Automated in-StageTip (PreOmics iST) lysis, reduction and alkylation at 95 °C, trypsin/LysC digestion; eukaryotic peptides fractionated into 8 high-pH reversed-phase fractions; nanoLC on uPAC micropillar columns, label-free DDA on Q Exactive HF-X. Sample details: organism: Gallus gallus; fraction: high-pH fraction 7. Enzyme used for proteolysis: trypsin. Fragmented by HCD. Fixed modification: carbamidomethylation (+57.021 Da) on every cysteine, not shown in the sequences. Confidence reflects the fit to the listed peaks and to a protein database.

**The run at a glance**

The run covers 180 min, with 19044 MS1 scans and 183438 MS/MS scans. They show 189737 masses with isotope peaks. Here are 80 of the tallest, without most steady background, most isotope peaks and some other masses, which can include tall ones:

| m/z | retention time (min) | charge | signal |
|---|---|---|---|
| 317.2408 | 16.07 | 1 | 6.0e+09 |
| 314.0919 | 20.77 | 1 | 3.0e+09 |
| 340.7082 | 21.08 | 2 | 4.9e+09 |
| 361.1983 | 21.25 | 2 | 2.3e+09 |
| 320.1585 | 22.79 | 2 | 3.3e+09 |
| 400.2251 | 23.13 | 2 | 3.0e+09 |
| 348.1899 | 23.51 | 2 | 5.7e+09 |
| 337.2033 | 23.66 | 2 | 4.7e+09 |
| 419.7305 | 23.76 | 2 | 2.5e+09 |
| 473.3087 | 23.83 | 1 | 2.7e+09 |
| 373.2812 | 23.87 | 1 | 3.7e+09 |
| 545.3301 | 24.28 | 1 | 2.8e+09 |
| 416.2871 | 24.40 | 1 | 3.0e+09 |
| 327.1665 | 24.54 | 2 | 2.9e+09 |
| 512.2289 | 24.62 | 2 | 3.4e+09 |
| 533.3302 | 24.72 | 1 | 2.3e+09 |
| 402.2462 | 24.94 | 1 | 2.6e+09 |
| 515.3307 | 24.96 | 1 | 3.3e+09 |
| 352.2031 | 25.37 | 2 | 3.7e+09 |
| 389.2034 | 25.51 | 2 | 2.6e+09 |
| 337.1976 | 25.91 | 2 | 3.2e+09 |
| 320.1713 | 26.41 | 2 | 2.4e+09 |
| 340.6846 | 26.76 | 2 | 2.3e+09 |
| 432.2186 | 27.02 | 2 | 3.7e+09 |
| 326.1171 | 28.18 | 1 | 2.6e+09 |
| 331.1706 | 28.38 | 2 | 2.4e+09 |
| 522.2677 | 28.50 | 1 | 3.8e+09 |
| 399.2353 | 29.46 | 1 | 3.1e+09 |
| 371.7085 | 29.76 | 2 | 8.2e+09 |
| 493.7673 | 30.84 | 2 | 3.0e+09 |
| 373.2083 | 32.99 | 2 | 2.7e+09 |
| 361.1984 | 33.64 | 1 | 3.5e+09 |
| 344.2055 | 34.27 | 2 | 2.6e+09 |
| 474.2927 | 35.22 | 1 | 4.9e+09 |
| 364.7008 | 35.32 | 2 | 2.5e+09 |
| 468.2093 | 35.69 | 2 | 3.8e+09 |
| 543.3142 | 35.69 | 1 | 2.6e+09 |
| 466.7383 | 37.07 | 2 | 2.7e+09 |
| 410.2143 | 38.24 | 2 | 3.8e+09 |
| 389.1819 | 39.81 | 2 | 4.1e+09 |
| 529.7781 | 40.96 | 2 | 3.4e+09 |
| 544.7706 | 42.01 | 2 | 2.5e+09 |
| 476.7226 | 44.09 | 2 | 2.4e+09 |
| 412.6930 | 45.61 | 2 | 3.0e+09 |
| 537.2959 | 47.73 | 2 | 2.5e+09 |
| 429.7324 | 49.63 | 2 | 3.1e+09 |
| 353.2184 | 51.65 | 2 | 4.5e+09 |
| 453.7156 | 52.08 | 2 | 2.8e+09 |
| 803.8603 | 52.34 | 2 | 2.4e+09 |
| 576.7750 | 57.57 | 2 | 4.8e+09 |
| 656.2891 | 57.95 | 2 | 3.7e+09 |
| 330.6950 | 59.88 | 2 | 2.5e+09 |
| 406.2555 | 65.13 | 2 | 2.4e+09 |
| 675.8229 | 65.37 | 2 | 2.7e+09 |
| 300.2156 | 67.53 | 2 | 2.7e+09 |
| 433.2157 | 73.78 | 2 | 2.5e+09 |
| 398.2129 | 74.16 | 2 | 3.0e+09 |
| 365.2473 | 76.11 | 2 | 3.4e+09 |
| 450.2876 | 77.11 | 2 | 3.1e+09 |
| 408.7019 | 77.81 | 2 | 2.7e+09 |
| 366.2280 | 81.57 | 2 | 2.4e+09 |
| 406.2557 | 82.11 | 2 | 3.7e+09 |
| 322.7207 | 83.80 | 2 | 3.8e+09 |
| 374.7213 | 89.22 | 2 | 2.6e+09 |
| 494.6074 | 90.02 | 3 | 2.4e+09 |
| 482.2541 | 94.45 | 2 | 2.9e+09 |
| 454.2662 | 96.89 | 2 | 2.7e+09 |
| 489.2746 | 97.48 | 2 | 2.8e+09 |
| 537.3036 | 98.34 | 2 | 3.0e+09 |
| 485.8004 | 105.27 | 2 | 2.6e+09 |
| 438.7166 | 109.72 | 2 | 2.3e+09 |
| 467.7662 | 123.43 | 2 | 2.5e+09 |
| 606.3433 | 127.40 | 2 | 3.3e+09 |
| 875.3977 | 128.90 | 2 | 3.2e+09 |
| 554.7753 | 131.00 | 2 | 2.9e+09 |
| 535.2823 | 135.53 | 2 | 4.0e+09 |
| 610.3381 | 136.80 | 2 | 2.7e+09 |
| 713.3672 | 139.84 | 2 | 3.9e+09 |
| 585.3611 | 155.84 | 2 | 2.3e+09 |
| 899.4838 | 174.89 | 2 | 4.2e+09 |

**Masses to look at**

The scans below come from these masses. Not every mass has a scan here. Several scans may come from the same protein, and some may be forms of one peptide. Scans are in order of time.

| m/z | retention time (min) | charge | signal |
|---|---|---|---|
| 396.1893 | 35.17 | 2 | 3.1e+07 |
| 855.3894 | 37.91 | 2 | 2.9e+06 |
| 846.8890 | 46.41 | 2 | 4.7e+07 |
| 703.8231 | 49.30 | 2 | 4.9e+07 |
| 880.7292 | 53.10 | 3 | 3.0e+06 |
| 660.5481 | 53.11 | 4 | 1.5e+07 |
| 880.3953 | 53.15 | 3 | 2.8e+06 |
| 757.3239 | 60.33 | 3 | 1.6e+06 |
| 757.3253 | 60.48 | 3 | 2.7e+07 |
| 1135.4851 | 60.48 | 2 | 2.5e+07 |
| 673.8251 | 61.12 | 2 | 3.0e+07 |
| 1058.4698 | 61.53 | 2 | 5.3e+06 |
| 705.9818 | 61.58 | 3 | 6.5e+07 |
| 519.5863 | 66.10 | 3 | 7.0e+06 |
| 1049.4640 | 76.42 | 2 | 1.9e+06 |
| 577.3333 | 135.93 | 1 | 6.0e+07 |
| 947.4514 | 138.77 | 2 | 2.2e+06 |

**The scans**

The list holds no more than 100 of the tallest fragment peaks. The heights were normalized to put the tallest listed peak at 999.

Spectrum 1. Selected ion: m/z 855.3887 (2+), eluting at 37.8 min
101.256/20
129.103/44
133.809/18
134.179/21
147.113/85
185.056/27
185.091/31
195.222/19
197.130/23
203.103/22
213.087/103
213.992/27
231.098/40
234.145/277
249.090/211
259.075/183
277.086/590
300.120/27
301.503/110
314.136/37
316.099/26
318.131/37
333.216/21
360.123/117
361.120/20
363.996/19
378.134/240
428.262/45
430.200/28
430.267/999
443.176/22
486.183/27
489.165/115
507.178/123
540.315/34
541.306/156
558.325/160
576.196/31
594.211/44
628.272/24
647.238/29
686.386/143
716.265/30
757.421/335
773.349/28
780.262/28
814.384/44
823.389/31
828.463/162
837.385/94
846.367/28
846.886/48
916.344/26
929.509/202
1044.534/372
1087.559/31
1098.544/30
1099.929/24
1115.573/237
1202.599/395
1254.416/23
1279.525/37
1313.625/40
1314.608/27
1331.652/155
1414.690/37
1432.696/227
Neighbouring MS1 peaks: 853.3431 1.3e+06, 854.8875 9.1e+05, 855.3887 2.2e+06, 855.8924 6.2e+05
Annotation: 147.113 -> y1 +K, 234.145 -> y2 +S, 333.216 -> y3 +V, 430.267 -> y4 +P, 558.325 -> y5 +Q, 686.386 -> y6 +Q, 757.421 -> y7 +A, 828.463 -> y8 +A, 929.509 -> y9 +T, 1044.534 -> y10 +D, 1115.573 -> y11 +A, 1202.599 -> y12 +S, 1331.652 -> y13 +E, 1432.696 -> y14 +T, 277.086 -> b2 +M[Oxidation]E, 378.134 -> b3 +T, 507.178 -> b4 +E, 594.211 -> b5 +S, 1279.525 -> b12, 129.103 -> y1-H2O, 540.315 -> y5-H2O, 1098.544 -> y11-NH3, 1313.625 -> y13-H2O, 1314.608 -> y13-NH3, 1414.690 -> y14-H2O, 213.087 -> b2-CH4SO, 259.075 -> b2-H2O, 314.136 -> b3-CH4SO, 360.123 -> b3-H2O, 443.176 -> b4-CH4SO, 489.165 -> b4-H2O, 576.196 -> b5-H2O, 647.238 -> b6-H2O, 249.090 -> a2, 197.130 -> internal PV, 203.103 -> internal ET-CO, 231.098 -> internal ET, 300.120 -> internal TES-H2O, 318.131 -> internal TES
Proposed sequence: M[Oxidation]ETESADTAAQQPVSK at M+1 (prob. 0.99)
From: LRR binding FLII interacting protein 1 (LRRFIP1, A0A8V0YDF0)

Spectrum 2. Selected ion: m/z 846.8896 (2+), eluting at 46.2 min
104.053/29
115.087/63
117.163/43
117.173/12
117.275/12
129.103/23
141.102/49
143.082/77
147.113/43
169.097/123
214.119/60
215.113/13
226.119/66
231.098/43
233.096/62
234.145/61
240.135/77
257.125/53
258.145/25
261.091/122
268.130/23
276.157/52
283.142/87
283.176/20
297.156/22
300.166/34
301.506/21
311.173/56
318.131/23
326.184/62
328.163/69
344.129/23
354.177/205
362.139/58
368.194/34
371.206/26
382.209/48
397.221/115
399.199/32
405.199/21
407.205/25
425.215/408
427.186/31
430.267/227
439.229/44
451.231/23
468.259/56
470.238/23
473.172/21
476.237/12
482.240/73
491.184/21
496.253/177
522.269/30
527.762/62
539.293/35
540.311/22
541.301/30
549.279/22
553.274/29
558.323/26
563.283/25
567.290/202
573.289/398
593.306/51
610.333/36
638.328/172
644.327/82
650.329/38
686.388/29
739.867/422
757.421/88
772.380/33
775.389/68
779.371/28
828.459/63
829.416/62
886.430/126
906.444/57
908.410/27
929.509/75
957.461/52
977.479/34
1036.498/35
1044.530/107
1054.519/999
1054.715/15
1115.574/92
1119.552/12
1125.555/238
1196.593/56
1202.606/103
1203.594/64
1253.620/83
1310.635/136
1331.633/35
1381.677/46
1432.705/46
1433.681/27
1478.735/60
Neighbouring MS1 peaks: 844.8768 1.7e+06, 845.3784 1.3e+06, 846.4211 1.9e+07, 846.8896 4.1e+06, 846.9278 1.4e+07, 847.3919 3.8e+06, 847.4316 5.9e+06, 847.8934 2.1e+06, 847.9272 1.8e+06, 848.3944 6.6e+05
Annotation: 147.113 -> y1 +K, 234.145 -> y2 +S, 430.267 -> y4 +PV, 558.323 -> y5 +Q, 686.388 -> y6 +Q, 757.421 -> y7 +A, 828.459 -> y8 +A, 929.509 -> y9 +T, 1044.530 -> y10 +D, 1115.574 -> y11 +A, 1202.606 -> y12 +S, 1331.633 -> y13 +E, 1432.705 -> y14 +T, 261.091 -> b2 +ME, 362.139 -> b3 +T, 491.184 -> b4 +E, 129.103 -> y1-H2O, 540.311 -> y5-H2O, 541.301 -> y5-NH3, 549.279 -> y11-H2O++, 344.129 -> b3-H2O, 473.172 -> b4-H2O, 233.096 -> a2, 104.053 -> immonium M
Proposed sequence: METESADTAAQQPVSK (prob. 0.99)
From: LRR binding FLII interacting protein 1 (LRRFIP1, A0A8V0YDF0)

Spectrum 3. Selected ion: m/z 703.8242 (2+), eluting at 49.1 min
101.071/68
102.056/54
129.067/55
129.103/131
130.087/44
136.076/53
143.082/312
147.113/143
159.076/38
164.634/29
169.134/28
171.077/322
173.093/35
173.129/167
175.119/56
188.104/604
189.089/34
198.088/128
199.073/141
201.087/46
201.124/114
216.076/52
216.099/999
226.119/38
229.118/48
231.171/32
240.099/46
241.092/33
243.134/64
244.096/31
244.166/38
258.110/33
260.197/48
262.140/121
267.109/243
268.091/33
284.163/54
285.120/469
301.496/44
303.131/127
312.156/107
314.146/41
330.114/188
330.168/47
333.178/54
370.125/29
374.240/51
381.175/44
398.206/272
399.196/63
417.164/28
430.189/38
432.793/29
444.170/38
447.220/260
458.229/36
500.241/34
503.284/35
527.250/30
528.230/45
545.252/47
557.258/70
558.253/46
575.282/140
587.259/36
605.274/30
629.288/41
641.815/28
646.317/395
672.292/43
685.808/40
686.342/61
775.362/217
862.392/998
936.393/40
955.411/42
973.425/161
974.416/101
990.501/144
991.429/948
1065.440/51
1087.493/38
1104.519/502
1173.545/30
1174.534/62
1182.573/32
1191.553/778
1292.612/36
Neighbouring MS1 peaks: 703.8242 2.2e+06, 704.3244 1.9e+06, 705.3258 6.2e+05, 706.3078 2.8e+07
Annotation: 147.113 -> y1 +K, 262.140 -> y2 +D, 333.178 -> y3 +A, 447.220 -> y4 +N, 575.282 -> y5 +Q, 646.317 -> y6 +A, 775.362 -> y7 +E, 862.392 -> y8 +S, 991.429 -> y9 +E, 1104.519 -> y10 +L, 1191.553 -> y11 +S, 1292.612 -> y12 +T, 216.099 -> b2 +NT, 303.131 -> b3 +S, 545.252 -> b5 +LE, 129.103 -> y1-H2O, 130.087 -> y1-NH3, 430.189 -> y4-NH3, 558.253 -> y5-NH3, 629.288 -> y6-NH3, 973.425 -> y9-H2O, 974.416 -> y9-NH3, 1087.493 -> y10-NH3, 1173.545 -> y11-H2O, 1174.534 -> y11-NH3, 198.088 -> b2-H2O, 199.073 -> b2-NH3, 285.120 -> b3-H2O, 398.206 -> b4-H2O, 527.250 -> b5-H2O, 528.230 -> b5-NH3, 188.104 -> a2, 171.077 -> internal TS-H2O, 173.093 -> internal EA-CO, 173.129 -> internal SL-CO, 189.089 -> internal TS, 201.087 -> internal EA, 201.124 -> internal SL, 243.134 -> internal LE, 312.156 -> internal SLE-H2O, 314.146 -> internal AQN, 330.168 -> internal SLE, 417.164 -> internal ESEA, 101.071 -> immonium Q, 102.056 -> immonium E
Proposed sequence: NTSLESEAQNADK (prob. 0.99)
From: LRR binding FLII interacting protein 1 (LRRFIP1, A0A8V0YDF0)

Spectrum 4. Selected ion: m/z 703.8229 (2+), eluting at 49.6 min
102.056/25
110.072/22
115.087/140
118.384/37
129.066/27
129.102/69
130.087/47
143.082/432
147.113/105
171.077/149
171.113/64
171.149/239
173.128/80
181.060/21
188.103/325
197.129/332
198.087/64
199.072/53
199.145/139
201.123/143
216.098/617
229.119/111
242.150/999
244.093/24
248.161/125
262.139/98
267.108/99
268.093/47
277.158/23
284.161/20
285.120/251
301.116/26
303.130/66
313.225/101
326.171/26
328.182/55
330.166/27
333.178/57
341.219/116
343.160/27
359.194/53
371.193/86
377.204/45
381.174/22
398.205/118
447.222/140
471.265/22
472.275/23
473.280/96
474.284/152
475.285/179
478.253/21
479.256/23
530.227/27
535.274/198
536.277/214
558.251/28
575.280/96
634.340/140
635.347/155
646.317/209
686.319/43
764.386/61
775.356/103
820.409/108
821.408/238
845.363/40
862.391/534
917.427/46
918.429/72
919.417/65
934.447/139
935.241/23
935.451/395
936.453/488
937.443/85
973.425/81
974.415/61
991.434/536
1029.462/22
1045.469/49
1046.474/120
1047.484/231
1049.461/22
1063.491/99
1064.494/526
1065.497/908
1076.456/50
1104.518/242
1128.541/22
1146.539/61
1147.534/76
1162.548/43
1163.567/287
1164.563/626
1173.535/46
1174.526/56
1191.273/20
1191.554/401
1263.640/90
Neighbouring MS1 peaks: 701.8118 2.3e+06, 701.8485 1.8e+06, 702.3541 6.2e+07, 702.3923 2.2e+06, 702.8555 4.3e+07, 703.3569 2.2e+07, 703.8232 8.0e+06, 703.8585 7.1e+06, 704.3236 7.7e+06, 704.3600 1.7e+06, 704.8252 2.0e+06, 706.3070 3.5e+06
The same precursor as scan 3. The peaks in common include that scan's y4, y5, y6, y7, y8, y9, y10 and y11.
Annotation: 147.113 -> y1 +K, 262.139 -> y2 +D, 333.178 -> y3 +A, 447.222 -> y4 +N, 575.280 -> y5 +Q, 646.317 -> y6 +A, 775.356 -> y7 +E, 862.391 -> y8 +S, 991.434 -> y9 +E, 1104.518 -> y10 +L, 1191.554 -> y11 +S, 216.098 -> b2 +NT, 303.130 -> b3 +S, 129.102 -> y1-H2O, 130.087 -> y1-NH3, 558.251 -> y5-NH3, 845.363 -> y8-NH3, 973.425 -> y9-H2O, 974.415 -> y9-NH3, 1173.535 -> y11-H2O, 1174.526 -> y11-NH3, 198.087 -> b2-H2O, 199.072 -> b2-NH3, 285.120 -> b3-H2O, 398.205 -> b4-H2O, 188.103 -> a2, 301.116 -> internal NAD, 330.166 -> internal SLE, 102.056 -> immonium E
Proposed sequence: NTSLESEAQNADK (prob. 0.99)
From: LRR binding FLII interacting protein 1 (LRRFIP1, A0A8V0YDF0)

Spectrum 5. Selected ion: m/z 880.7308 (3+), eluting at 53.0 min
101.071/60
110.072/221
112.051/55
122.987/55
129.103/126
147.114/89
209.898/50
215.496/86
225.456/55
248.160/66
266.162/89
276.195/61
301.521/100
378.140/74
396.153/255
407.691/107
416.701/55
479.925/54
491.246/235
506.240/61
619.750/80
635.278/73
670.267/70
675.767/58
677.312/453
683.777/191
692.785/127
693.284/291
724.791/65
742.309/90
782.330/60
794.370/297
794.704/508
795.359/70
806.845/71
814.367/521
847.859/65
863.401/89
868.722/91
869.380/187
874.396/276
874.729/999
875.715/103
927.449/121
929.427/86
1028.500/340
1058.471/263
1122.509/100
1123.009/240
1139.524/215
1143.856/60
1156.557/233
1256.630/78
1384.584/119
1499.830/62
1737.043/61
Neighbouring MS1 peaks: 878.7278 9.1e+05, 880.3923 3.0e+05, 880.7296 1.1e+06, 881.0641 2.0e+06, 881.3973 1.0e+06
Annotation: 147.114 -> y1 +K, 248.160 -> y2 +T, 491.246 -> y4 +EN, 677.312 -> y6 +AD, 814.367 -> y7 +H, 407.691 -> y7++, 927.449 -> y8 +L, 1028.500 -> y9 +T, 1156.557 -> y10 +Q, 929.427 -> y16++, 1058.471 -> y18++ +EE, 1122.509 -> y19++ +K, 794.370 -> y20+++ +H, 396.153 -> b3 +EEH, 782.330 -> b6 +KEE, 869.380 -> b7 +S, 692.785 -> b11++, 742.309 -> b12++ +V, 129.103 -> y1-H2O, 1139.524 -> y10-NH3, 378.140 -> b3-H2O, 506.240 -> b4-H2O, 635.278 -> b5-H2O, 619.750 -> b10-NH3++, 683.777 -> b11-H2O++, 847.859 -> b14-H2O++, 874.396 -> parent-H2O+++, 874.729 -> parent-NH3+++, 266.162 -> internal HK, 101.071 -> immonium Q, 110.072 -> immonium H, 693.284 -> b11++ isotope, 794.704 -> y20+++ isotope, 1123.009 -> y19++ isotope
Proposed sequence: EEHKEESEEQEVQTLHADENTK at M+1 (prob. 0.99)
From: LRR binding FLII interacting protein 1 (LRRFIP1, A0A8V0YDF0)

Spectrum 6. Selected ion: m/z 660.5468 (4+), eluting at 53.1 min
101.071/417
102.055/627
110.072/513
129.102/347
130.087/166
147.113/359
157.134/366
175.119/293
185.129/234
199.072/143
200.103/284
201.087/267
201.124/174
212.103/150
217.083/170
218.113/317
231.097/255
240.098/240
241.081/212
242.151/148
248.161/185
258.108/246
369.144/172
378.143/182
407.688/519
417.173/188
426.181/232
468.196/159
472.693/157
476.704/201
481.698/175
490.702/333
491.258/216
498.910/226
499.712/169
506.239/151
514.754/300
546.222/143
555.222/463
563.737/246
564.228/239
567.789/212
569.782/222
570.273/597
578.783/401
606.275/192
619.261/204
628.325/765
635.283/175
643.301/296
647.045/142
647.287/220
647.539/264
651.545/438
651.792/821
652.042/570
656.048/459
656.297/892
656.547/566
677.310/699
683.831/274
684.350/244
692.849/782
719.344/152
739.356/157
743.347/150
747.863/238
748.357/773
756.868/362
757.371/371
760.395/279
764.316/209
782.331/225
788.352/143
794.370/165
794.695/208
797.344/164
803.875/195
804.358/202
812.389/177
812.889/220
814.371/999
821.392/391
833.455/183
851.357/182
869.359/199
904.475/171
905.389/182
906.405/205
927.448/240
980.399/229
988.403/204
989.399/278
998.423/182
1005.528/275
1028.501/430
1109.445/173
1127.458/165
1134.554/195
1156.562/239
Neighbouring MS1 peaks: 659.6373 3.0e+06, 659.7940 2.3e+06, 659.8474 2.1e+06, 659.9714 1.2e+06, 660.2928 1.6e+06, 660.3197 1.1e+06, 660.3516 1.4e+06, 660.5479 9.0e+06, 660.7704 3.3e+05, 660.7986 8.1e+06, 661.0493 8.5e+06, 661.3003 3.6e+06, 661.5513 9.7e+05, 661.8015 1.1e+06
Annotation: 147.113 -> y1 +K, 248.161 -> y2 +T, 606.275 -> y5 +DEN, 677.310 -> y6 +A, 814.371 -> y7 +H, 407.688 -> y7++, 927.448 -> y8 +L, 1028.501 -> y9 +T, 514.754 -> y9++, 1156.562 -> y10 +Q, 578.783 -> y10++, 628.325 -> y11++ +V, 692.849 -> y12++ +E, 756.868 -> y13++ +Q, 821.392 -> y14++ +E, 794.370 -> y20+++, 782.331 -> b6, 869.359 -> b7 +S, 499.712 -> b8++ +E, 1127.458 -> b9 +E, 564.228 -> b9++, 129.102 -> y1-H2O, 130.087 -> y1-NH3, 797.344 -> y7-NH3, 569.782 -> y10-H2O++, 570.273 -> y10-NH3++, 683.831 -> y12-H2O++, 747.863 -> y13-H2O++, 748.357 -> y13-NH3++, 812.389 -> y14-H2O++, 241.081 -> b2-H2O, 378.143 -> b3-H2O, 506.239 -> b4-H2O, 635.283 -> b5-H2O, 764.316 -> b6-H2O, 851.357 -> b7-H2O, 426.181 -> b7-H2O++, 980.399 -> b8-H2O, 490.702 -> b8-H2O++, 1109.445 -> b9-H2O, 555.222 -> b9-H2O++, 619.261 -> b10-H2O++, 102.055 -> a1, 231.097 -> a2, 656.048 -> parent-H2O++++, 656.297 -> parent-NH3++++, 199.072 -> internal ES-H2O, 217.083 -> internal ES, 240.098 -> internal EQ-H2O, 258.108 -> internal EQ, 101.071 -> immonium Q, 110.072 -> immonium H, 656.547 -> parent-NH3++++ isotope, 757.371 -> y13++ isotope, 812.889 -> y14-H2O++ isotope
Proposed sequence: EEHKEESEEQEVQTLHADENTK (prob. 0.99)
From: LRR binding FLII interacting protein 1 (LRRFIP1, A0A8V0YDF0)

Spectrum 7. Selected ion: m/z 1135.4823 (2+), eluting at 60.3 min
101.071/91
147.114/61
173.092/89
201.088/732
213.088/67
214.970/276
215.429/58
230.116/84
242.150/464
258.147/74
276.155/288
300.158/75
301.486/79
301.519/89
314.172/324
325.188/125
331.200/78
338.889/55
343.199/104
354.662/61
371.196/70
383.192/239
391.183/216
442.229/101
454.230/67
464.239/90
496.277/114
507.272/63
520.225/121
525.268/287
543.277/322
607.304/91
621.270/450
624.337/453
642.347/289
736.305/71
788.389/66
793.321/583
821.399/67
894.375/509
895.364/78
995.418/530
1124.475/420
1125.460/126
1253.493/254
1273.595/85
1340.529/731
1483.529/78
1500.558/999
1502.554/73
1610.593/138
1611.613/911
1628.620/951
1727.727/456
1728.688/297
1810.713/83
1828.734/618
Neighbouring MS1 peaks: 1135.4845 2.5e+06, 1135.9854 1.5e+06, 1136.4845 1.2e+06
Annotation: 147.114 -> y1 +K, 276.155 -> y2 +E, 391.183 -> y3 +D, 520.225 -> y4 +E, 621.270 -> y5 +T, 736.305 -> y6 +D, 793.321 -> y7 +G, 894.375 -> y8 +T, 995.418 -> y9 +T, 1124.475 -> y10 +E, 1253.493 -> y11 +E, 1340.529 -> y12 +S, 1500.558 -> y13 +C, 1628.620 -> y14 +Q, 1828.734 -> y16 +TV, 201.088 -> b2 +AE, 314.172 -> b3 +L, 442.229 -> b4 +Q, 543.277 -> b5 +T, 642.347 -> b6 +V, 258.147 -> y2-H2O, 1483.529 -> y13-NH3, 1610.593 -> y14-H2O, 1611.613 -> y14-NH3, 1810.713 -> y16-H2O, 525.268 -> b5-H2O, 624.337 -> b6-H2O, 173.092 -> a2, 230.116 -> internal QT, 242.150 -> internal LQ, 325.188 -> internal LQT-H2O, 343.199 -> internal LQT, 371.196 -> internal ELQ, 101.071 -> immonium Q
Proposed sequence: AELQTVQCSEETTGDTEDEK (prob. 0.99)
From: LRR binding FLII interacting protein 1 (LRRFIP1, A0A8V0YDF0)

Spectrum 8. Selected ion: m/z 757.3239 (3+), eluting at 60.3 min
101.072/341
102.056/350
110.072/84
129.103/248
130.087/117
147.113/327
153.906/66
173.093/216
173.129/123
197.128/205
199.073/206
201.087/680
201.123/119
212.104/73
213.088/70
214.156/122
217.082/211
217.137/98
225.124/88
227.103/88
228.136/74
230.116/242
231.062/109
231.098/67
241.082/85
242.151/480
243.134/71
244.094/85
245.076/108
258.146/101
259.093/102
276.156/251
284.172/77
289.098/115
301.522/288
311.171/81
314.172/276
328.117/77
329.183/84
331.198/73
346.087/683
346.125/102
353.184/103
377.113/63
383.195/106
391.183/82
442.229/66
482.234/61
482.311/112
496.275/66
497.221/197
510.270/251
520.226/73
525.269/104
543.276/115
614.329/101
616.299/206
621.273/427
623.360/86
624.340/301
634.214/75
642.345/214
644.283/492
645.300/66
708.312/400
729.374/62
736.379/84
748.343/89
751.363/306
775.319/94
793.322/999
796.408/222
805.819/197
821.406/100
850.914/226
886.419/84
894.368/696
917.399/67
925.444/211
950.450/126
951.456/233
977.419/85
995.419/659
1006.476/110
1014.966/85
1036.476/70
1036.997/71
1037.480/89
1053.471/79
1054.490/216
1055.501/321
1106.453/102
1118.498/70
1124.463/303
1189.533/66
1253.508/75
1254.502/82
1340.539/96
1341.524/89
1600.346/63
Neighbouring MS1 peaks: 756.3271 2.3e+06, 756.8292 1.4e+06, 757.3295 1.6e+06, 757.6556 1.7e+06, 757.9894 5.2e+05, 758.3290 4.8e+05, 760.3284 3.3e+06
Same neutral mass as scan 7, at another charge and at about the same time. Shared peaks include that scan's y4, y5, y7, y8, y9, y10, y11 and y12.
Annotation: 147.113 -> y1 +K, 276.156 -> y2 +E, 391.183 -> y3 +D, 520.226 -> y4 +E, 621.273 -> y5 +T, 793.322 -> y7 +GD, 894.368 -> y8 +T, 995.419 -> y9 +T, 1124.463 -> y10 +E, 1253.508 -> y11 +E, 1340.539 -> y12 +S, 201.087 -> b2 +AE, 314.172 -> b3 +L, 442.229 -> b4 +Q, 543.276 -> b5 +T, 642.345 -> b6 +V, 129.103 -> y1-H2O, 130.087 -> y1-NH3, 258.146 -> y2-H2O, 775.319 -> y7-H2O, 977.419 -> y9-H2O, 1106.453 -> y10-H2O, 805.819 -> y14-H2O++, 525.269 -> b5-H2O, 624.340 -> b6-H2O, 173.093 -> a2, 311.171 -> internal QTV-H2O, 328.117 -> internal SEE-H2O, 329.183 -> internal QTV, 346.125 -> internal SEE, 377.113 -> internal CSE, 101.072 -> immonium Q, 102.056 -> immonium E, 1254.502 -> y11 isotope
Proposed sequence: AELQTVQCSEETTGDTEDEK (prob. 0.99)
From: LRR binding FLII interacting protein 1 (LRRFIP1, A0A8V0YDF0)

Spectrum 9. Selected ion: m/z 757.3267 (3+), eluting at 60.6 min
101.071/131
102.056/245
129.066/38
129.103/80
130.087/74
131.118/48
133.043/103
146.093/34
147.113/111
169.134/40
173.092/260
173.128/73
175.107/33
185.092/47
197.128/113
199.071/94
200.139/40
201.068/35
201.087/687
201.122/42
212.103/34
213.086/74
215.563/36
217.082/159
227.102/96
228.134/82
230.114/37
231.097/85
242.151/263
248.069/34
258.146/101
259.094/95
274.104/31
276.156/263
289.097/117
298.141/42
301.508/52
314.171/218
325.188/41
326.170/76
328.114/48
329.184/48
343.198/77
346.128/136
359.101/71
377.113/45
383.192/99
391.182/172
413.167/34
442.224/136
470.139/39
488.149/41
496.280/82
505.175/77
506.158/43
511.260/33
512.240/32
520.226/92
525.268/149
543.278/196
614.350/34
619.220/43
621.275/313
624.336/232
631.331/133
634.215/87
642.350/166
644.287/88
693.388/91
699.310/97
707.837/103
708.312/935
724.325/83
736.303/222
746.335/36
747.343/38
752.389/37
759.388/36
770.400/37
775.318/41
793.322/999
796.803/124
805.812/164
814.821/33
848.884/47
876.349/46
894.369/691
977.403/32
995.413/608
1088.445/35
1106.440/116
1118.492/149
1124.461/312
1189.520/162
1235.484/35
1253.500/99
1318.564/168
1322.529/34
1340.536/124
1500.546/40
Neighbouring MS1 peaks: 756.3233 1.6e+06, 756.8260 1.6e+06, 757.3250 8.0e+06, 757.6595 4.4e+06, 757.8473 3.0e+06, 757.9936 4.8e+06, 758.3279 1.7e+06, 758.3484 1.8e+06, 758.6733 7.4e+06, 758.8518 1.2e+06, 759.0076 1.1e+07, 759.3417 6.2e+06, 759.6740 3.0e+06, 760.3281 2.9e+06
The same neutral mass as scan 7, at another charge and at about the same time. Shared peaks include that scan's y5, y6, y7, y8, y9, y10, y11 and y12.
Annotation: 147.113 -> y1 +K, 276.156 -> y2 +E, 391.182 -> y3 +D, 520.226 -> y4 +E, 621.275 -> y5 +T, 736.303 -> y6 +D, 793.322 -> y7 +G, 894.369 -> y8 +T, 995.413 -> y9 +T, 1124.461 -> y10 +E, 1253.500 -> y11 +E, 1340.536 -> y12 +S, 814.821 -> y14++ +QC, 201.087 -> b2 +AE, 314.171 -> b3 +L, 543.278 -> b5 +QT, 642.350 -> b6 +V, 770.400 -> b7 +Q, 129.103 -> y1-H2O, 130.087 -> y1-NH3, 258.146 -> y2-H2O, 775.318 -> y7-H2O, 977.403 -> y9-H2O, 1106.440 -> y10-H2O, 1235.484 -> y11-H2O, 1322.529 -> y12-H2O, 805.812 -> y14-H2O++, 525.268 -> b5-H2O, 624.336 -> b6-H2O, 752.389 -> b7-H2O, 173.092 -> a2, 614.350 -> a6, 173.128 -> internal TV-CO, 199.071 -> internal SE-H2O, 200.139 -> internal VQ-CO, 201.122 -> internal TV, 212.103 -> internal QT-H2O, 213.086 -> internal ET-H2O, 217.082 -> internal SE, 228.134 -> internal VQ, 230.114 -> internal QT, 231.097 -> internal ET, 242.151 -> internal LQ, 248.069 -> internal CS, 259.094 -> internal EE, 274.104 -> internal TGD, 289.097 -> internal QC, 325.188 -> internal LQT-H2O, 328.114 -> internal SEE-H2O, 329.184 -> internal QTV, 343.198 -> internal LQT, 346.128 -> internal SEE, 359.101 -> internal CSE-H2O, 377.113 -> internal CSE, 505.175 -> internal QCSE, 506.158 -> internal CSEE, 101.071 -> immonium Q, 102.056 -> immonium E, 133.043 -> immonium C(cam)
Proposed sequence: AELQTVQCSEETTGDTEDEK (prob. 0.99)
From: LRR binding FLII interacting protein 1 (LRRFIP1, A0A8V0YDF0)

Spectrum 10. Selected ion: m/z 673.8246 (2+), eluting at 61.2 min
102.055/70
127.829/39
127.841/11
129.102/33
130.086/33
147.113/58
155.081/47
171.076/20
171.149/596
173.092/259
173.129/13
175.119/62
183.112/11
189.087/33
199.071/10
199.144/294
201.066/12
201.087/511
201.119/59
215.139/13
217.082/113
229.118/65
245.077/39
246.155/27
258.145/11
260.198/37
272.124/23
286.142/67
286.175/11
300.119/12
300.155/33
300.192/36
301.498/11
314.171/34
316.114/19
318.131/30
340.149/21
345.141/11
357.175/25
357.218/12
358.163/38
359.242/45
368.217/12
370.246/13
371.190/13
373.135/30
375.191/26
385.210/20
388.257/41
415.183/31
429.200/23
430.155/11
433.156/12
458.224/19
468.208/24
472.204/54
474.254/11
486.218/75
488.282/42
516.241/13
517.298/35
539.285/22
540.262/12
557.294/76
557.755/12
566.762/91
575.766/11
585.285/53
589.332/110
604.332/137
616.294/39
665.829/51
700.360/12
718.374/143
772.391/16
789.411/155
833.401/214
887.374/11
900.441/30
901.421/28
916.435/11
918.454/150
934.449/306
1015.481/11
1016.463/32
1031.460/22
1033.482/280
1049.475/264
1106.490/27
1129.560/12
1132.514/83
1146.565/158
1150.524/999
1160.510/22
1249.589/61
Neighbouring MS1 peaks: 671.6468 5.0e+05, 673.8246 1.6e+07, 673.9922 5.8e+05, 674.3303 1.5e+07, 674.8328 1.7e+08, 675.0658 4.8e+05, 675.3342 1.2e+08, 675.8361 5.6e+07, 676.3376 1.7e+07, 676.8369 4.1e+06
Annotation: 147.113 -> y1 +K, 260.198 -> y2 +L, 388.257 -> y3 +Q, 517.298 -> y4 +E, 604.332 -> y5 +S, 789.411 -> y7 +NA, 918.454 -> y8 +E, 1033.482 -> y9 +D, 1146.565 -> y10 +L, 201.087 -> b2 +AE, 314.171 -> b3 +L, 429.200 -> b4 +D, 129.102 -> y1-H2O, 130.086 -> y1-NH3, 370.246 -> y3-H2O, 772.391 -> y7-NH3, 900.441 -> y8-H2O, 901.421 -> y8-NH3, 1016.463 -> y9-NH3, 173.092 -> a2, 286.175 -> a3, 340.149 -> internal ELD-H2O, 345.141 -> internal SEQ, 358.163 -> internal ELD, 371.190 -> internal EQL, 430.155 -> internal DENA, 458.224 -> internal SEQL, 472.204 -> internal LDEN, 102.055 -> immonium E
Proposed sequence: AELDENASEQLK (prob. 0.98)
From: LRR binding FLII interacting protein 1 (LRRFIP1, A0A8V0YDF0)

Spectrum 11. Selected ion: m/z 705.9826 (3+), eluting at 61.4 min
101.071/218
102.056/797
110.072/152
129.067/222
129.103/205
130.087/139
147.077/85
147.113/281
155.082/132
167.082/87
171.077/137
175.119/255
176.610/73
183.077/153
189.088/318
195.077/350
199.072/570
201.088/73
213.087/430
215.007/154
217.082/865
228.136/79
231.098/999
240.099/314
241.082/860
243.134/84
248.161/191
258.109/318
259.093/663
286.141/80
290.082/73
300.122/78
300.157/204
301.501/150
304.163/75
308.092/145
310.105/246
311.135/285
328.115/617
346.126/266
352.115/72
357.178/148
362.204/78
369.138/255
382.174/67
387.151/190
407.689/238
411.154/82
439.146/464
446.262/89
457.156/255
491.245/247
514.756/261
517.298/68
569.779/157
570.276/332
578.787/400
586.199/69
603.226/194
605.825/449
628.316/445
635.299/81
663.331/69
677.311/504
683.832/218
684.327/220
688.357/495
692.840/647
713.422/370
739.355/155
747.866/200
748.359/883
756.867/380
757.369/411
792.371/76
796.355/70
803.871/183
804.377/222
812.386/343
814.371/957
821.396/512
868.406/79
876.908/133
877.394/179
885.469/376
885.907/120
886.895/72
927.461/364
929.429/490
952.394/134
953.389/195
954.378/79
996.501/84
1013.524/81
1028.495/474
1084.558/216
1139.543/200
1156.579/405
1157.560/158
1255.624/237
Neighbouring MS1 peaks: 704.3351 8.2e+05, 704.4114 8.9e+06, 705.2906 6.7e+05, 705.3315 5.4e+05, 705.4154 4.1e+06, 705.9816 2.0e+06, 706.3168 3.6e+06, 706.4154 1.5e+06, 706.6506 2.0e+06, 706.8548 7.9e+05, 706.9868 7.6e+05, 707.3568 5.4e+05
Relative to scan 6, the neutral mass is about 523.23 Da lighter. Recurring here: that scan's y9, y9++, y10, y10++, y11++, y12++, y13++ and y14++. Moved by the same mass: that scan's b6 to 259.093 (b2 here), b7 to 346.126 (b3 here).
Annotation: 147.113 -> y1 +K, 248.161 -> y2 +T, 362.204 -> y3 +N, 491.245 -> y4 +E, 677.311 -> y6 +AD, 814.371 -> y7 +H, 407.689 -> y7++, 927.461 -> y8 +L, 1028.495 -> y9 +T, 514.756 -> y9++, 1156.579 -> y10 +Q, 578.787 -> y10++, 1255.624 -> y11 +V, 628.316 -> y11++, 692.840 -> y12++ +E, 756.867 -> y13++ +Q, 821.396 -> y14++ +E, 885.907 -> y15++ +E, 929.429 -> y16++ +S, 259.093 -> b2 +EE, 346.126 -> b3 +S, 129.103 -> y1-H2O, 130.087 -> y1-NH3, 796.355 -> y7-H2O, 1139.543 -> y10-NH3, 569.779 -> y10-H2O++, 570.276 -> y10-NH3++, 683.832 -> y12-H2O++, 684.327 -> y12-NH3++, 747.866 -> y13-H2O++, 748.359 -> y13-NH3++, 812.386 -> y14-H2O++, 876.908 -> y15-H2O++, 877.394 -> y15-NH3++, 241.082 -> b2-H2O, 328.115 -> b3-H2O, 457.156 -> b4-H2O, 586.199 -> b5-H2O, 102.056 -> a1, 231.098 -> a2, 189.088 -> internal ES-CO, 199.072 -> internal ES-H2O, 217.082 -> internal ES, 228.136 -> internal VQ, 240.099 -> internal EQ-H2O, 258.109 -> internal EQ, 357.178 -> internal QEV, 369.138 -> internal EEQ-H2O, 387.151 -> internal EEQ, 101.071 -> immonium Q, 110.072 -> immonium H, 757.369 -> y13++ isotope
Proposed sequence: EESEEQEVQTLHADENTK (prob. 0.99)
From: LRR binding FLII interacting protein 1 (LRRFIP1, A0A8V0YDF0)

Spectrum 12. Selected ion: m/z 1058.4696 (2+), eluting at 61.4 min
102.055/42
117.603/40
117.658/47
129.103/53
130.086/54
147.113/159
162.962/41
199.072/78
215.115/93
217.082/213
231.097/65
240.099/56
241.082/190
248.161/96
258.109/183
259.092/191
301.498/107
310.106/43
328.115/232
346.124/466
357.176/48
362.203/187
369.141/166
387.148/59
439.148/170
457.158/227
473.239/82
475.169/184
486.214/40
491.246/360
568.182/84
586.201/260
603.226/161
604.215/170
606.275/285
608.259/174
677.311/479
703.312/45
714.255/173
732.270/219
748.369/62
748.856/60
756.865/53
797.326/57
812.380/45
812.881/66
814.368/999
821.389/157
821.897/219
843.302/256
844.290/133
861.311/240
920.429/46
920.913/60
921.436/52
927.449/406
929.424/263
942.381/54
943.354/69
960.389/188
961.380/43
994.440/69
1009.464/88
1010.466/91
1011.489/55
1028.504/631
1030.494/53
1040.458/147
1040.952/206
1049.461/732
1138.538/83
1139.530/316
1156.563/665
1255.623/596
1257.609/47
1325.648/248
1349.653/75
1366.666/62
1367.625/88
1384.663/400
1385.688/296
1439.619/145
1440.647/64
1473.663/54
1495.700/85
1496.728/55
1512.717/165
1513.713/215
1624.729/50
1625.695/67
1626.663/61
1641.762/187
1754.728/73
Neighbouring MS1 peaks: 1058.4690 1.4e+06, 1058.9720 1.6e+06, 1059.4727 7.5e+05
The same neutral mass as scan 11, in a different charge state and at about the same time. Recurring here: scan 11's y7, y8, y9, y10, y11, y13++, y14++ and y16++.
Annotation: 147.113 -> y1 +K, 248.161 -> y2 +T, 362.203 -> y3 +N, 491.246 -> y4 +E, 606.275 -> y5 +D, 677.311 -> y6 +A, 814.368 -> y7 +H, 927.449 -> y8 +L, 1028.504 -> y9 +T, 1156.563 -> y10 +Q, 1255.623 -> y11 +V, 1384.663 -> y12 +E, 1512.717 -> y13 +Q, 756.865 -> y13++, 1641.762 -> y14 +E, 821.389 -> y14++, 929.424 -> y16++ +SE, 259.092 -> b2 +EE, 346.124 -> b3 +S, 475.169 -> b4 +E, 604.215 -> b5 +E, 732.270 -> b6 +Q, 861.311 -> b7 +E, 960.389 -> b8 +V, 1439.619 -> b12, 1625.695 -> b14 +AD, 1754.728 -> b15 +E, 129.103 -> y1-H2O, 130.086 -> y1-NH3, 473.239 -> y4-H2O, 1011.489 -> y9-NH3, 1138.538 -> y10-H2O, 1139.530 -> y10-NH3, 1366.666 -> y12-H2O, 1367.625 -> y12-NH3, 1495.700 -> y13-NH3, 748.369 -> y13-NH3++, 1624.729 -> y14-NH3, 812.380 -> y14-H2O++, 812.881 -> y14-NH3++, 920.429 -> y16-H2O++, 920.913 -> y16-NH3++, 241.082 -> b2-H2O, 328.115 -> b3-H2O, 457.158 -> b4-H2O, 586.201 -> b5-H2O, 714.255 -> b6-H2O, 843.302 -> b7-H2O, 844.290 -> b7-NH3, 942.381 -> b8-H2O, 943.354 -> b8-NH3, 102.055 -> a1, 231.097 -> a2, 1049.461 -> parent-H2O++, 199.072 -> internal ES-H2O, 217.082 -> internal ES, 240.099 -> internal EQ-H2O, 258.109 -> internal EQ, 357.176 -> internal QEV, 369.141 -> internal EEQ-H2O, 387.148 -> internal EEQ, 821.897 -> y14++ isotope, 1513.713 -> y13 isotope
Proposed sequence: EESEEQEVQTLHADENTK (prob. 0.99)
From: LRR binding FLII interacting protein 1 (LRRFIP1, A0A8V0YDF0)

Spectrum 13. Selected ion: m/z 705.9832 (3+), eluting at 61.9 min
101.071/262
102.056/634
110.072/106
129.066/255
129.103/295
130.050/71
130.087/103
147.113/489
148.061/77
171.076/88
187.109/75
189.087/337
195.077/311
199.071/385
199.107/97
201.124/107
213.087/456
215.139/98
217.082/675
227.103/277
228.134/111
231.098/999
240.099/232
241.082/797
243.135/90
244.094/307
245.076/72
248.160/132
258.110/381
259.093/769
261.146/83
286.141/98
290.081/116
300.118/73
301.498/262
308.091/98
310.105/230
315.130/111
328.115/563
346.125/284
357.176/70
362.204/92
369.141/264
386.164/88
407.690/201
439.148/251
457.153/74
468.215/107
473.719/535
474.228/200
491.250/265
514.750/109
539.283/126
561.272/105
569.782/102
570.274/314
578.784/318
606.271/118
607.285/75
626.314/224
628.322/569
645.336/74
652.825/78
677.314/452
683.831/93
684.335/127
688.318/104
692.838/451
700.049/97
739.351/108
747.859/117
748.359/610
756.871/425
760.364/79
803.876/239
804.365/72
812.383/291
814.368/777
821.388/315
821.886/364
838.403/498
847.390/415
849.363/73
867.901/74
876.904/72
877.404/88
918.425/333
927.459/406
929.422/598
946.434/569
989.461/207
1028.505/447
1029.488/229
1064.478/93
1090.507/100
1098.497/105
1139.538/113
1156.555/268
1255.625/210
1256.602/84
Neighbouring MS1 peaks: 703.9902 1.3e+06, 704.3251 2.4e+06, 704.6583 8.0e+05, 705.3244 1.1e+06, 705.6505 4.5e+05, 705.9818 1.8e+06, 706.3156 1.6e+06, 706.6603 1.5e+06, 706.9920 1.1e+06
Same precursor as scan 11. Recurring here: scan 11's y10, y10++, y11, y11++, y12++, y13++, y14++ and y16++.
Annotation: 147.113 -> y1 +K, 248.160 -> y2 +T, 362.204 -> y3 +N, 491.250 -> y4 +E, 606.271 -> y5 +D, 677.314 -> y6 +A, 814.368 -> y7 +H, 407.690 -> y7++, 927.459 -> y8 +L, 1028.505 -> y9 +T, 514.750 -> y9++, 1156.555 -> y10 +Q, 578.784 -> y10++, 1255.625 -> y11 +V, 628.322 -> y11++, 692.838 -> y12++ +E, 756.871 -> y13++ +Q, 821.388 -> y14++ +E, 929.422 -> y16++ +SE, 259.093 -> b2 +EE, 346.125 -> b3 +S, 129.103 -> y1-H2O, 130.087 -> y1-NH3, 474.228 -> y4-NH3, 1139.538 -> y10-NH3, 569.782 -> y10-H2O++, 570.274 -> y10-NH3++, 683.831 -> y12-H2O++, 684.335 -> y12-NH3++, 747.859 -> y13-H2O++, 748.359 -> y13-NH3++, 812.383 -> y14-H2O++, 876.904 -> y15-H2O++, 877.404 -> y15-NH3++, 241.082 -> b2-H2O, 328.115 -> b3-H2O, 457.153 -> b4-H2O, 102.056 -> a1, 231.098 -> a2, 189.087 -> internal ES-CO, 199.071 -> internal ES-H2O, 215.139 -> internal TL, 217.082 -> internal ES, 228.134 -> internal VQ, 240.099 -> internal EQ-H2O, 244.094 -> internal EN, 245.076 -> internal DE, 258.110 -> internal EQ, 357.176 -> internal QEV, 101.071 -> immonium Q, 110.072 -> immonium H, 821.886 -> y14++ isotope
Proposed sequence: EESEEQEVQTLHADENTK (prob. 0.99)
From: LRR binding FLII interacting protein 1 (LRRFIP1, A0A8V0YDF0)

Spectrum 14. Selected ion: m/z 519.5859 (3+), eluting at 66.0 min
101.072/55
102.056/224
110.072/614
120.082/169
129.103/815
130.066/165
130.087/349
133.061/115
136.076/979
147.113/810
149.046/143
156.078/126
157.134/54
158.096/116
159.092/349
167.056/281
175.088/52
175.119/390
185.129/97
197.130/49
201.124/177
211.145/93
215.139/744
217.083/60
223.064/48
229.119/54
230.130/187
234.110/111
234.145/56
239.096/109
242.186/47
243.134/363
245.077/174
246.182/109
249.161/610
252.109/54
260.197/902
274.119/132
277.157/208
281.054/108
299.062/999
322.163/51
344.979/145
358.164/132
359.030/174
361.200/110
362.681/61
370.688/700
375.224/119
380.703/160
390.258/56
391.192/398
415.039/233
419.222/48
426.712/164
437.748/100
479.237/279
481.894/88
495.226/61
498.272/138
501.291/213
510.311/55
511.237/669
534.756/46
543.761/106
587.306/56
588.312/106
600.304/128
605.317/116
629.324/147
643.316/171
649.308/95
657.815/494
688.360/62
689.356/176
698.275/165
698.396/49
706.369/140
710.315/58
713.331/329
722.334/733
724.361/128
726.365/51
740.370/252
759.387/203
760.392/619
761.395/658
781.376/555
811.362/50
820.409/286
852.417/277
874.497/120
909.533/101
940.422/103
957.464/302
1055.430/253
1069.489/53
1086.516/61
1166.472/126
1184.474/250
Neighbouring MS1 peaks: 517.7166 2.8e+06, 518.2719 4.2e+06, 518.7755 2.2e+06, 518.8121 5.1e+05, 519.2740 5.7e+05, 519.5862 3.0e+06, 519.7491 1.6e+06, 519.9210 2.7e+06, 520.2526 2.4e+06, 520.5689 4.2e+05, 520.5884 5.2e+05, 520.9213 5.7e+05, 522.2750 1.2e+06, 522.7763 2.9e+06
Annotation: 147.113 -> y1 +K, 260.197 -> y2 +L, 375.224 -> y3 +D, 605.317 -> y5 +TE, 706.369 -> y6 +T, 820.409 -> y7 +N, 957.464 -> y8 +H, 479.237 -> y8++, 1086.516 -> y9 +E, 543.761 -> y9++, 600.304 -> y10++ +L, 657.815 -> y11++ +D, 722.334 -> y12++ +E, 481.894 -> y12+++, 243.134 -> b2 +IE, 358.164 -> b3 +D, 129.103 -> y1-H2O, 130.087 -> y1-NH3, 242.186 -> y2-H2O, 587.306 -> y5-H2O, 688.360 -> y6-H2O, 1069.489 -> y9-NH3, 534.756 -> y9-H2O++, 649.308 -> y11-NH3++, 713.331 -> y12-H2O++, 215.139 -> a2, 102.056 -> immonium E, 110.072 -> immonium H
Proposed sequence: IEDLEHNTTEDLK (prob. 0.99)
From: LRR binding FLII interacting protein 1 (LRRFIP1, A0A8V0YDF0)

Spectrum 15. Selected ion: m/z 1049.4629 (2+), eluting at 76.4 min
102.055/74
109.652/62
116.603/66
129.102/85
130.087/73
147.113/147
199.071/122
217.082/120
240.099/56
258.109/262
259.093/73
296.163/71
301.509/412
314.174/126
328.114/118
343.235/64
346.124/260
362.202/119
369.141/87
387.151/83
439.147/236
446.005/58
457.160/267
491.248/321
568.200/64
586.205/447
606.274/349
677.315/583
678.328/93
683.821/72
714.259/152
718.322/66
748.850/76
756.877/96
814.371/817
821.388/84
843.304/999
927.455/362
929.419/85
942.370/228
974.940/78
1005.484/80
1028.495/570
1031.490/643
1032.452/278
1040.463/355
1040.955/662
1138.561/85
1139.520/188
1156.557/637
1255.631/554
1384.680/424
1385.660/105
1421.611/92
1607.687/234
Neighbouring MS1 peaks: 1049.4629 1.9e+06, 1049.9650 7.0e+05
Relative to scan 12, the neutral mass is about 18.01 Da lighter. The peaks in common include that scan's y7, y8, y9, y10, y11, y12, y13++ and y14++. Moved by the same mass: scan 12's b4 to 457.160, b5 to 586.205, b6 to 714.259, b7 to 843.304, b8 to 942.370.
Annotation: 147.113 -> y1 +K, 362.202 -> y3 +NT, 491.248 -> y4 +E, 606.274 -> y5 +D, 677.315 -> y6 +A, 814.371 -> y7 +H, 927.455 -> y8 +L, 1028.495 -> y9 +T, 1156.557 -> y10 +Q, 1255.631 -> y11 +V, 1384.680 -> y12 +E, 756.877 -> y13++ +Q, 821.388 -> y14++ +E, 259.093 -> b2 +EE, 346.124 -> b3 +S, 457.160 -> b4 +E[Dehydrated], 586.205 -> b5 +E, 714.259 -> b6 +Q, 843.304 -> b7 +E, 942.370 -> b8 +V, 1421.611 -> b12, 1607.687 -> b14 +AD, 129.102 -> y1-H2O, 130.087 -> y1-NH3, 1138.561 -> y10-H2O, 1139.520 -> y10-NH3, 328.114 -> b3-H2O, 439.147 -> b4-H2O, 102.055 -> a1, 1040.463 -> parent-H2O++, 1040.955 -> parent-NH3++, 199.071 -> internal SE[Dehydrated], 217.082 -> internal ES, 240.099 -> internal EQ-H2O, 258.109 -> internal EQ, 369.141 -> internal E[Dehydrated]EQ, 387.151 -> internal EQE
Proposed sequence: EESE[Dehydrated]EQEVQTLHADENTK (prob. 0.80); or EES[Dehydrated]EEQEVQTLHADENTK (prob. 0.05)
These differ only in where the modification sits.
From: LRR binding FLII interacting protein 1 (LRRFIP1, A0A8V0YDF0)

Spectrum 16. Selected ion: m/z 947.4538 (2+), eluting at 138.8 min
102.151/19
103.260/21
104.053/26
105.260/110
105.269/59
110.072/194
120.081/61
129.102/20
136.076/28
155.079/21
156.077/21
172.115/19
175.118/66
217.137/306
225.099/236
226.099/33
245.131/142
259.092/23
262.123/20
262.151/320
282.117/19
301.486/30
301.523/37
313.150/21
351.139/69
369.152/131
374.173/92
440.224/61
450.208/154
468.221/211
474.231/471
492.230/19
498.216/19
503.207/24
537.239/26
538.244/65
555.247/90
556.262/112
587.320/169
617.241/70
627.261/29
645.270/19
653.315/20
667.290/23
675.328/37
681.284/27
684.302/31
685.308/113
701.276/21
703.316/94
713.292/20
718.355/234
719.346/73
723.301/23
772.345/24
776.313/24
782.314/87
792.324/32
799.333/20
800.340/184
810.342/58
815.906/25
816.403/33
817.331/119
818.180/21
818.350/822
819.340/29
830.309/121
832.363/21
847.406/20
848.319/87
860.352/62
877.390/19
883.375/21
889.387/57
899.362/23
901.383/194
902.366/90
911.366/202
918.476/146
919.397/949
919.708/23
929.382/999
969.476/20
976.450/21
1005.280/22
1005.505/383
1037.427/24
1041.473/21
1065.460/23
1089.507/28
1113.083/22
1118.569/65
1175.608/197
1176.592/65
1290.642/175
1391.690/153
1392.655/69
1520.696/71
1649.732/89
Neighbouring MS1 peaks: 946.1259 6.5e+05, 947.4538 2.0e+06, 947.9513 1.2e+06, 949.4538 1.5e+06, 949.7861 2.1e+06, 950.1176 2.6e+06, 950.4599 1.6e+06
Annotation: 175.118 -> y1 +R, 262.151 -> y2 +S, 474.231 -> y4 +PD, 587.320 -> y5 +L, 718.355 -> y6 +M, 918.476 -> y8 +TV, 1005.505 -> y9 +S, 1118.569 -> y10 +L, 1175.608 -> y11 +G, 1290.642 -> y12 +D, 1391.690 -> y13 +T, 1520.696 -> y14 +E, 245.131 -> b2 +MI, 374.173 -> b3 +E, 776.313 -> b7, 889.387 -> b8 +L, 701.276 -> b6-H2O, 217.137 -> a2, 104.053 -> immonium M
Proposed sequence: MIEETDGLSTVMLPDSR (prob. 0.99)
From: LRR binding FLII interacting protein 1 (LRRFIP1, A0A8V0YDF0)

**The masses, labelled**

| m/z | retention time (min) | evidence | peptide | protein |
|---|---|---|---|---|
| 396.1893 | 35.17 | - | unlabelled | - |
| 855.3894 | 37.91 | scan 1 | M[Oxidation]ETESADTAAQQPVSK at M+1 | LRRFIP1 |
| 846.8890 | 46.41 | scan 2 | METESADTAAQQPVSK | LRRFIP1 |
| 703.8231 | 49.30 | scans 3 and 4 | NTSLESEAQNADK | LRRFIP1 |
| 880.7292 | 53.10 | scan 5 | EEHKEESEEQEVQTLHADENTK at M+1 | LRRFIP1 |
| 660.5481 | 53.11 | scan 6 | EEHKEESEEQEVQTLHADENTK | LRRFIP1 |
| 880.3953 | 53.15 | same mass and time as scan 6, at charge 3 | EEHKEESEEQEVQTLHADENTK | LRRFIP1 |
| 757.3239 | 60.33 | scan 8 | AELQTVQCSEETTGDTEDEK | LRRFIP1 |
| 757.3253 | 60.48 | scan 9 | AELQTVQCSEETTGDTEDEK | LRRFIP1 |
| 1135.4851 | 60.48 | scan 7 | AELQTVQCSEETTGDTEDEK | LRRFIP1 |
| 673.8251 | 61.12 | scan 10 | AELDENASEQLK | LRRFIP1 |
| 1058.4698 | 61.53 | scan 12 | EESEEQEVQTLHADENTK | LRRFIP1 |
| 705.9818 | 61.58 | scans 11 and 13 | EESEEQEVQTLHADENTK | LRRFIP1 |
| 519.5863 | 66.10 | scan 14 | IEDLEHNTTEDLK | LRRFIP1 |
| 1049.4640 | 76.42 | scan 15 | EESE[Dehydrated]EQEVQTLHADENTK (site uncertain) | LRRFIP1 |
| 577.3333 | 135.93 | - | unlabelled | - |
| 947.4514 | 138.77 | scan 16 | MIEETDGLSTVMLPDSR | LRRFIP1 |

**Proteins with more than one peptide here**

- Scans 1, 2, 3, 4, 5, 6, 7, 8, 9, 10, 11, 12, 13, 14, 15 and 16: 8 peptides of LRR binding FLII interacting protein 1 (LRRFIP1, A0A8V0YDF0). These scans cover residues 450-471, 475-491, 520-535, 841-853, 856-888 and 946-957 of its 1118 residues.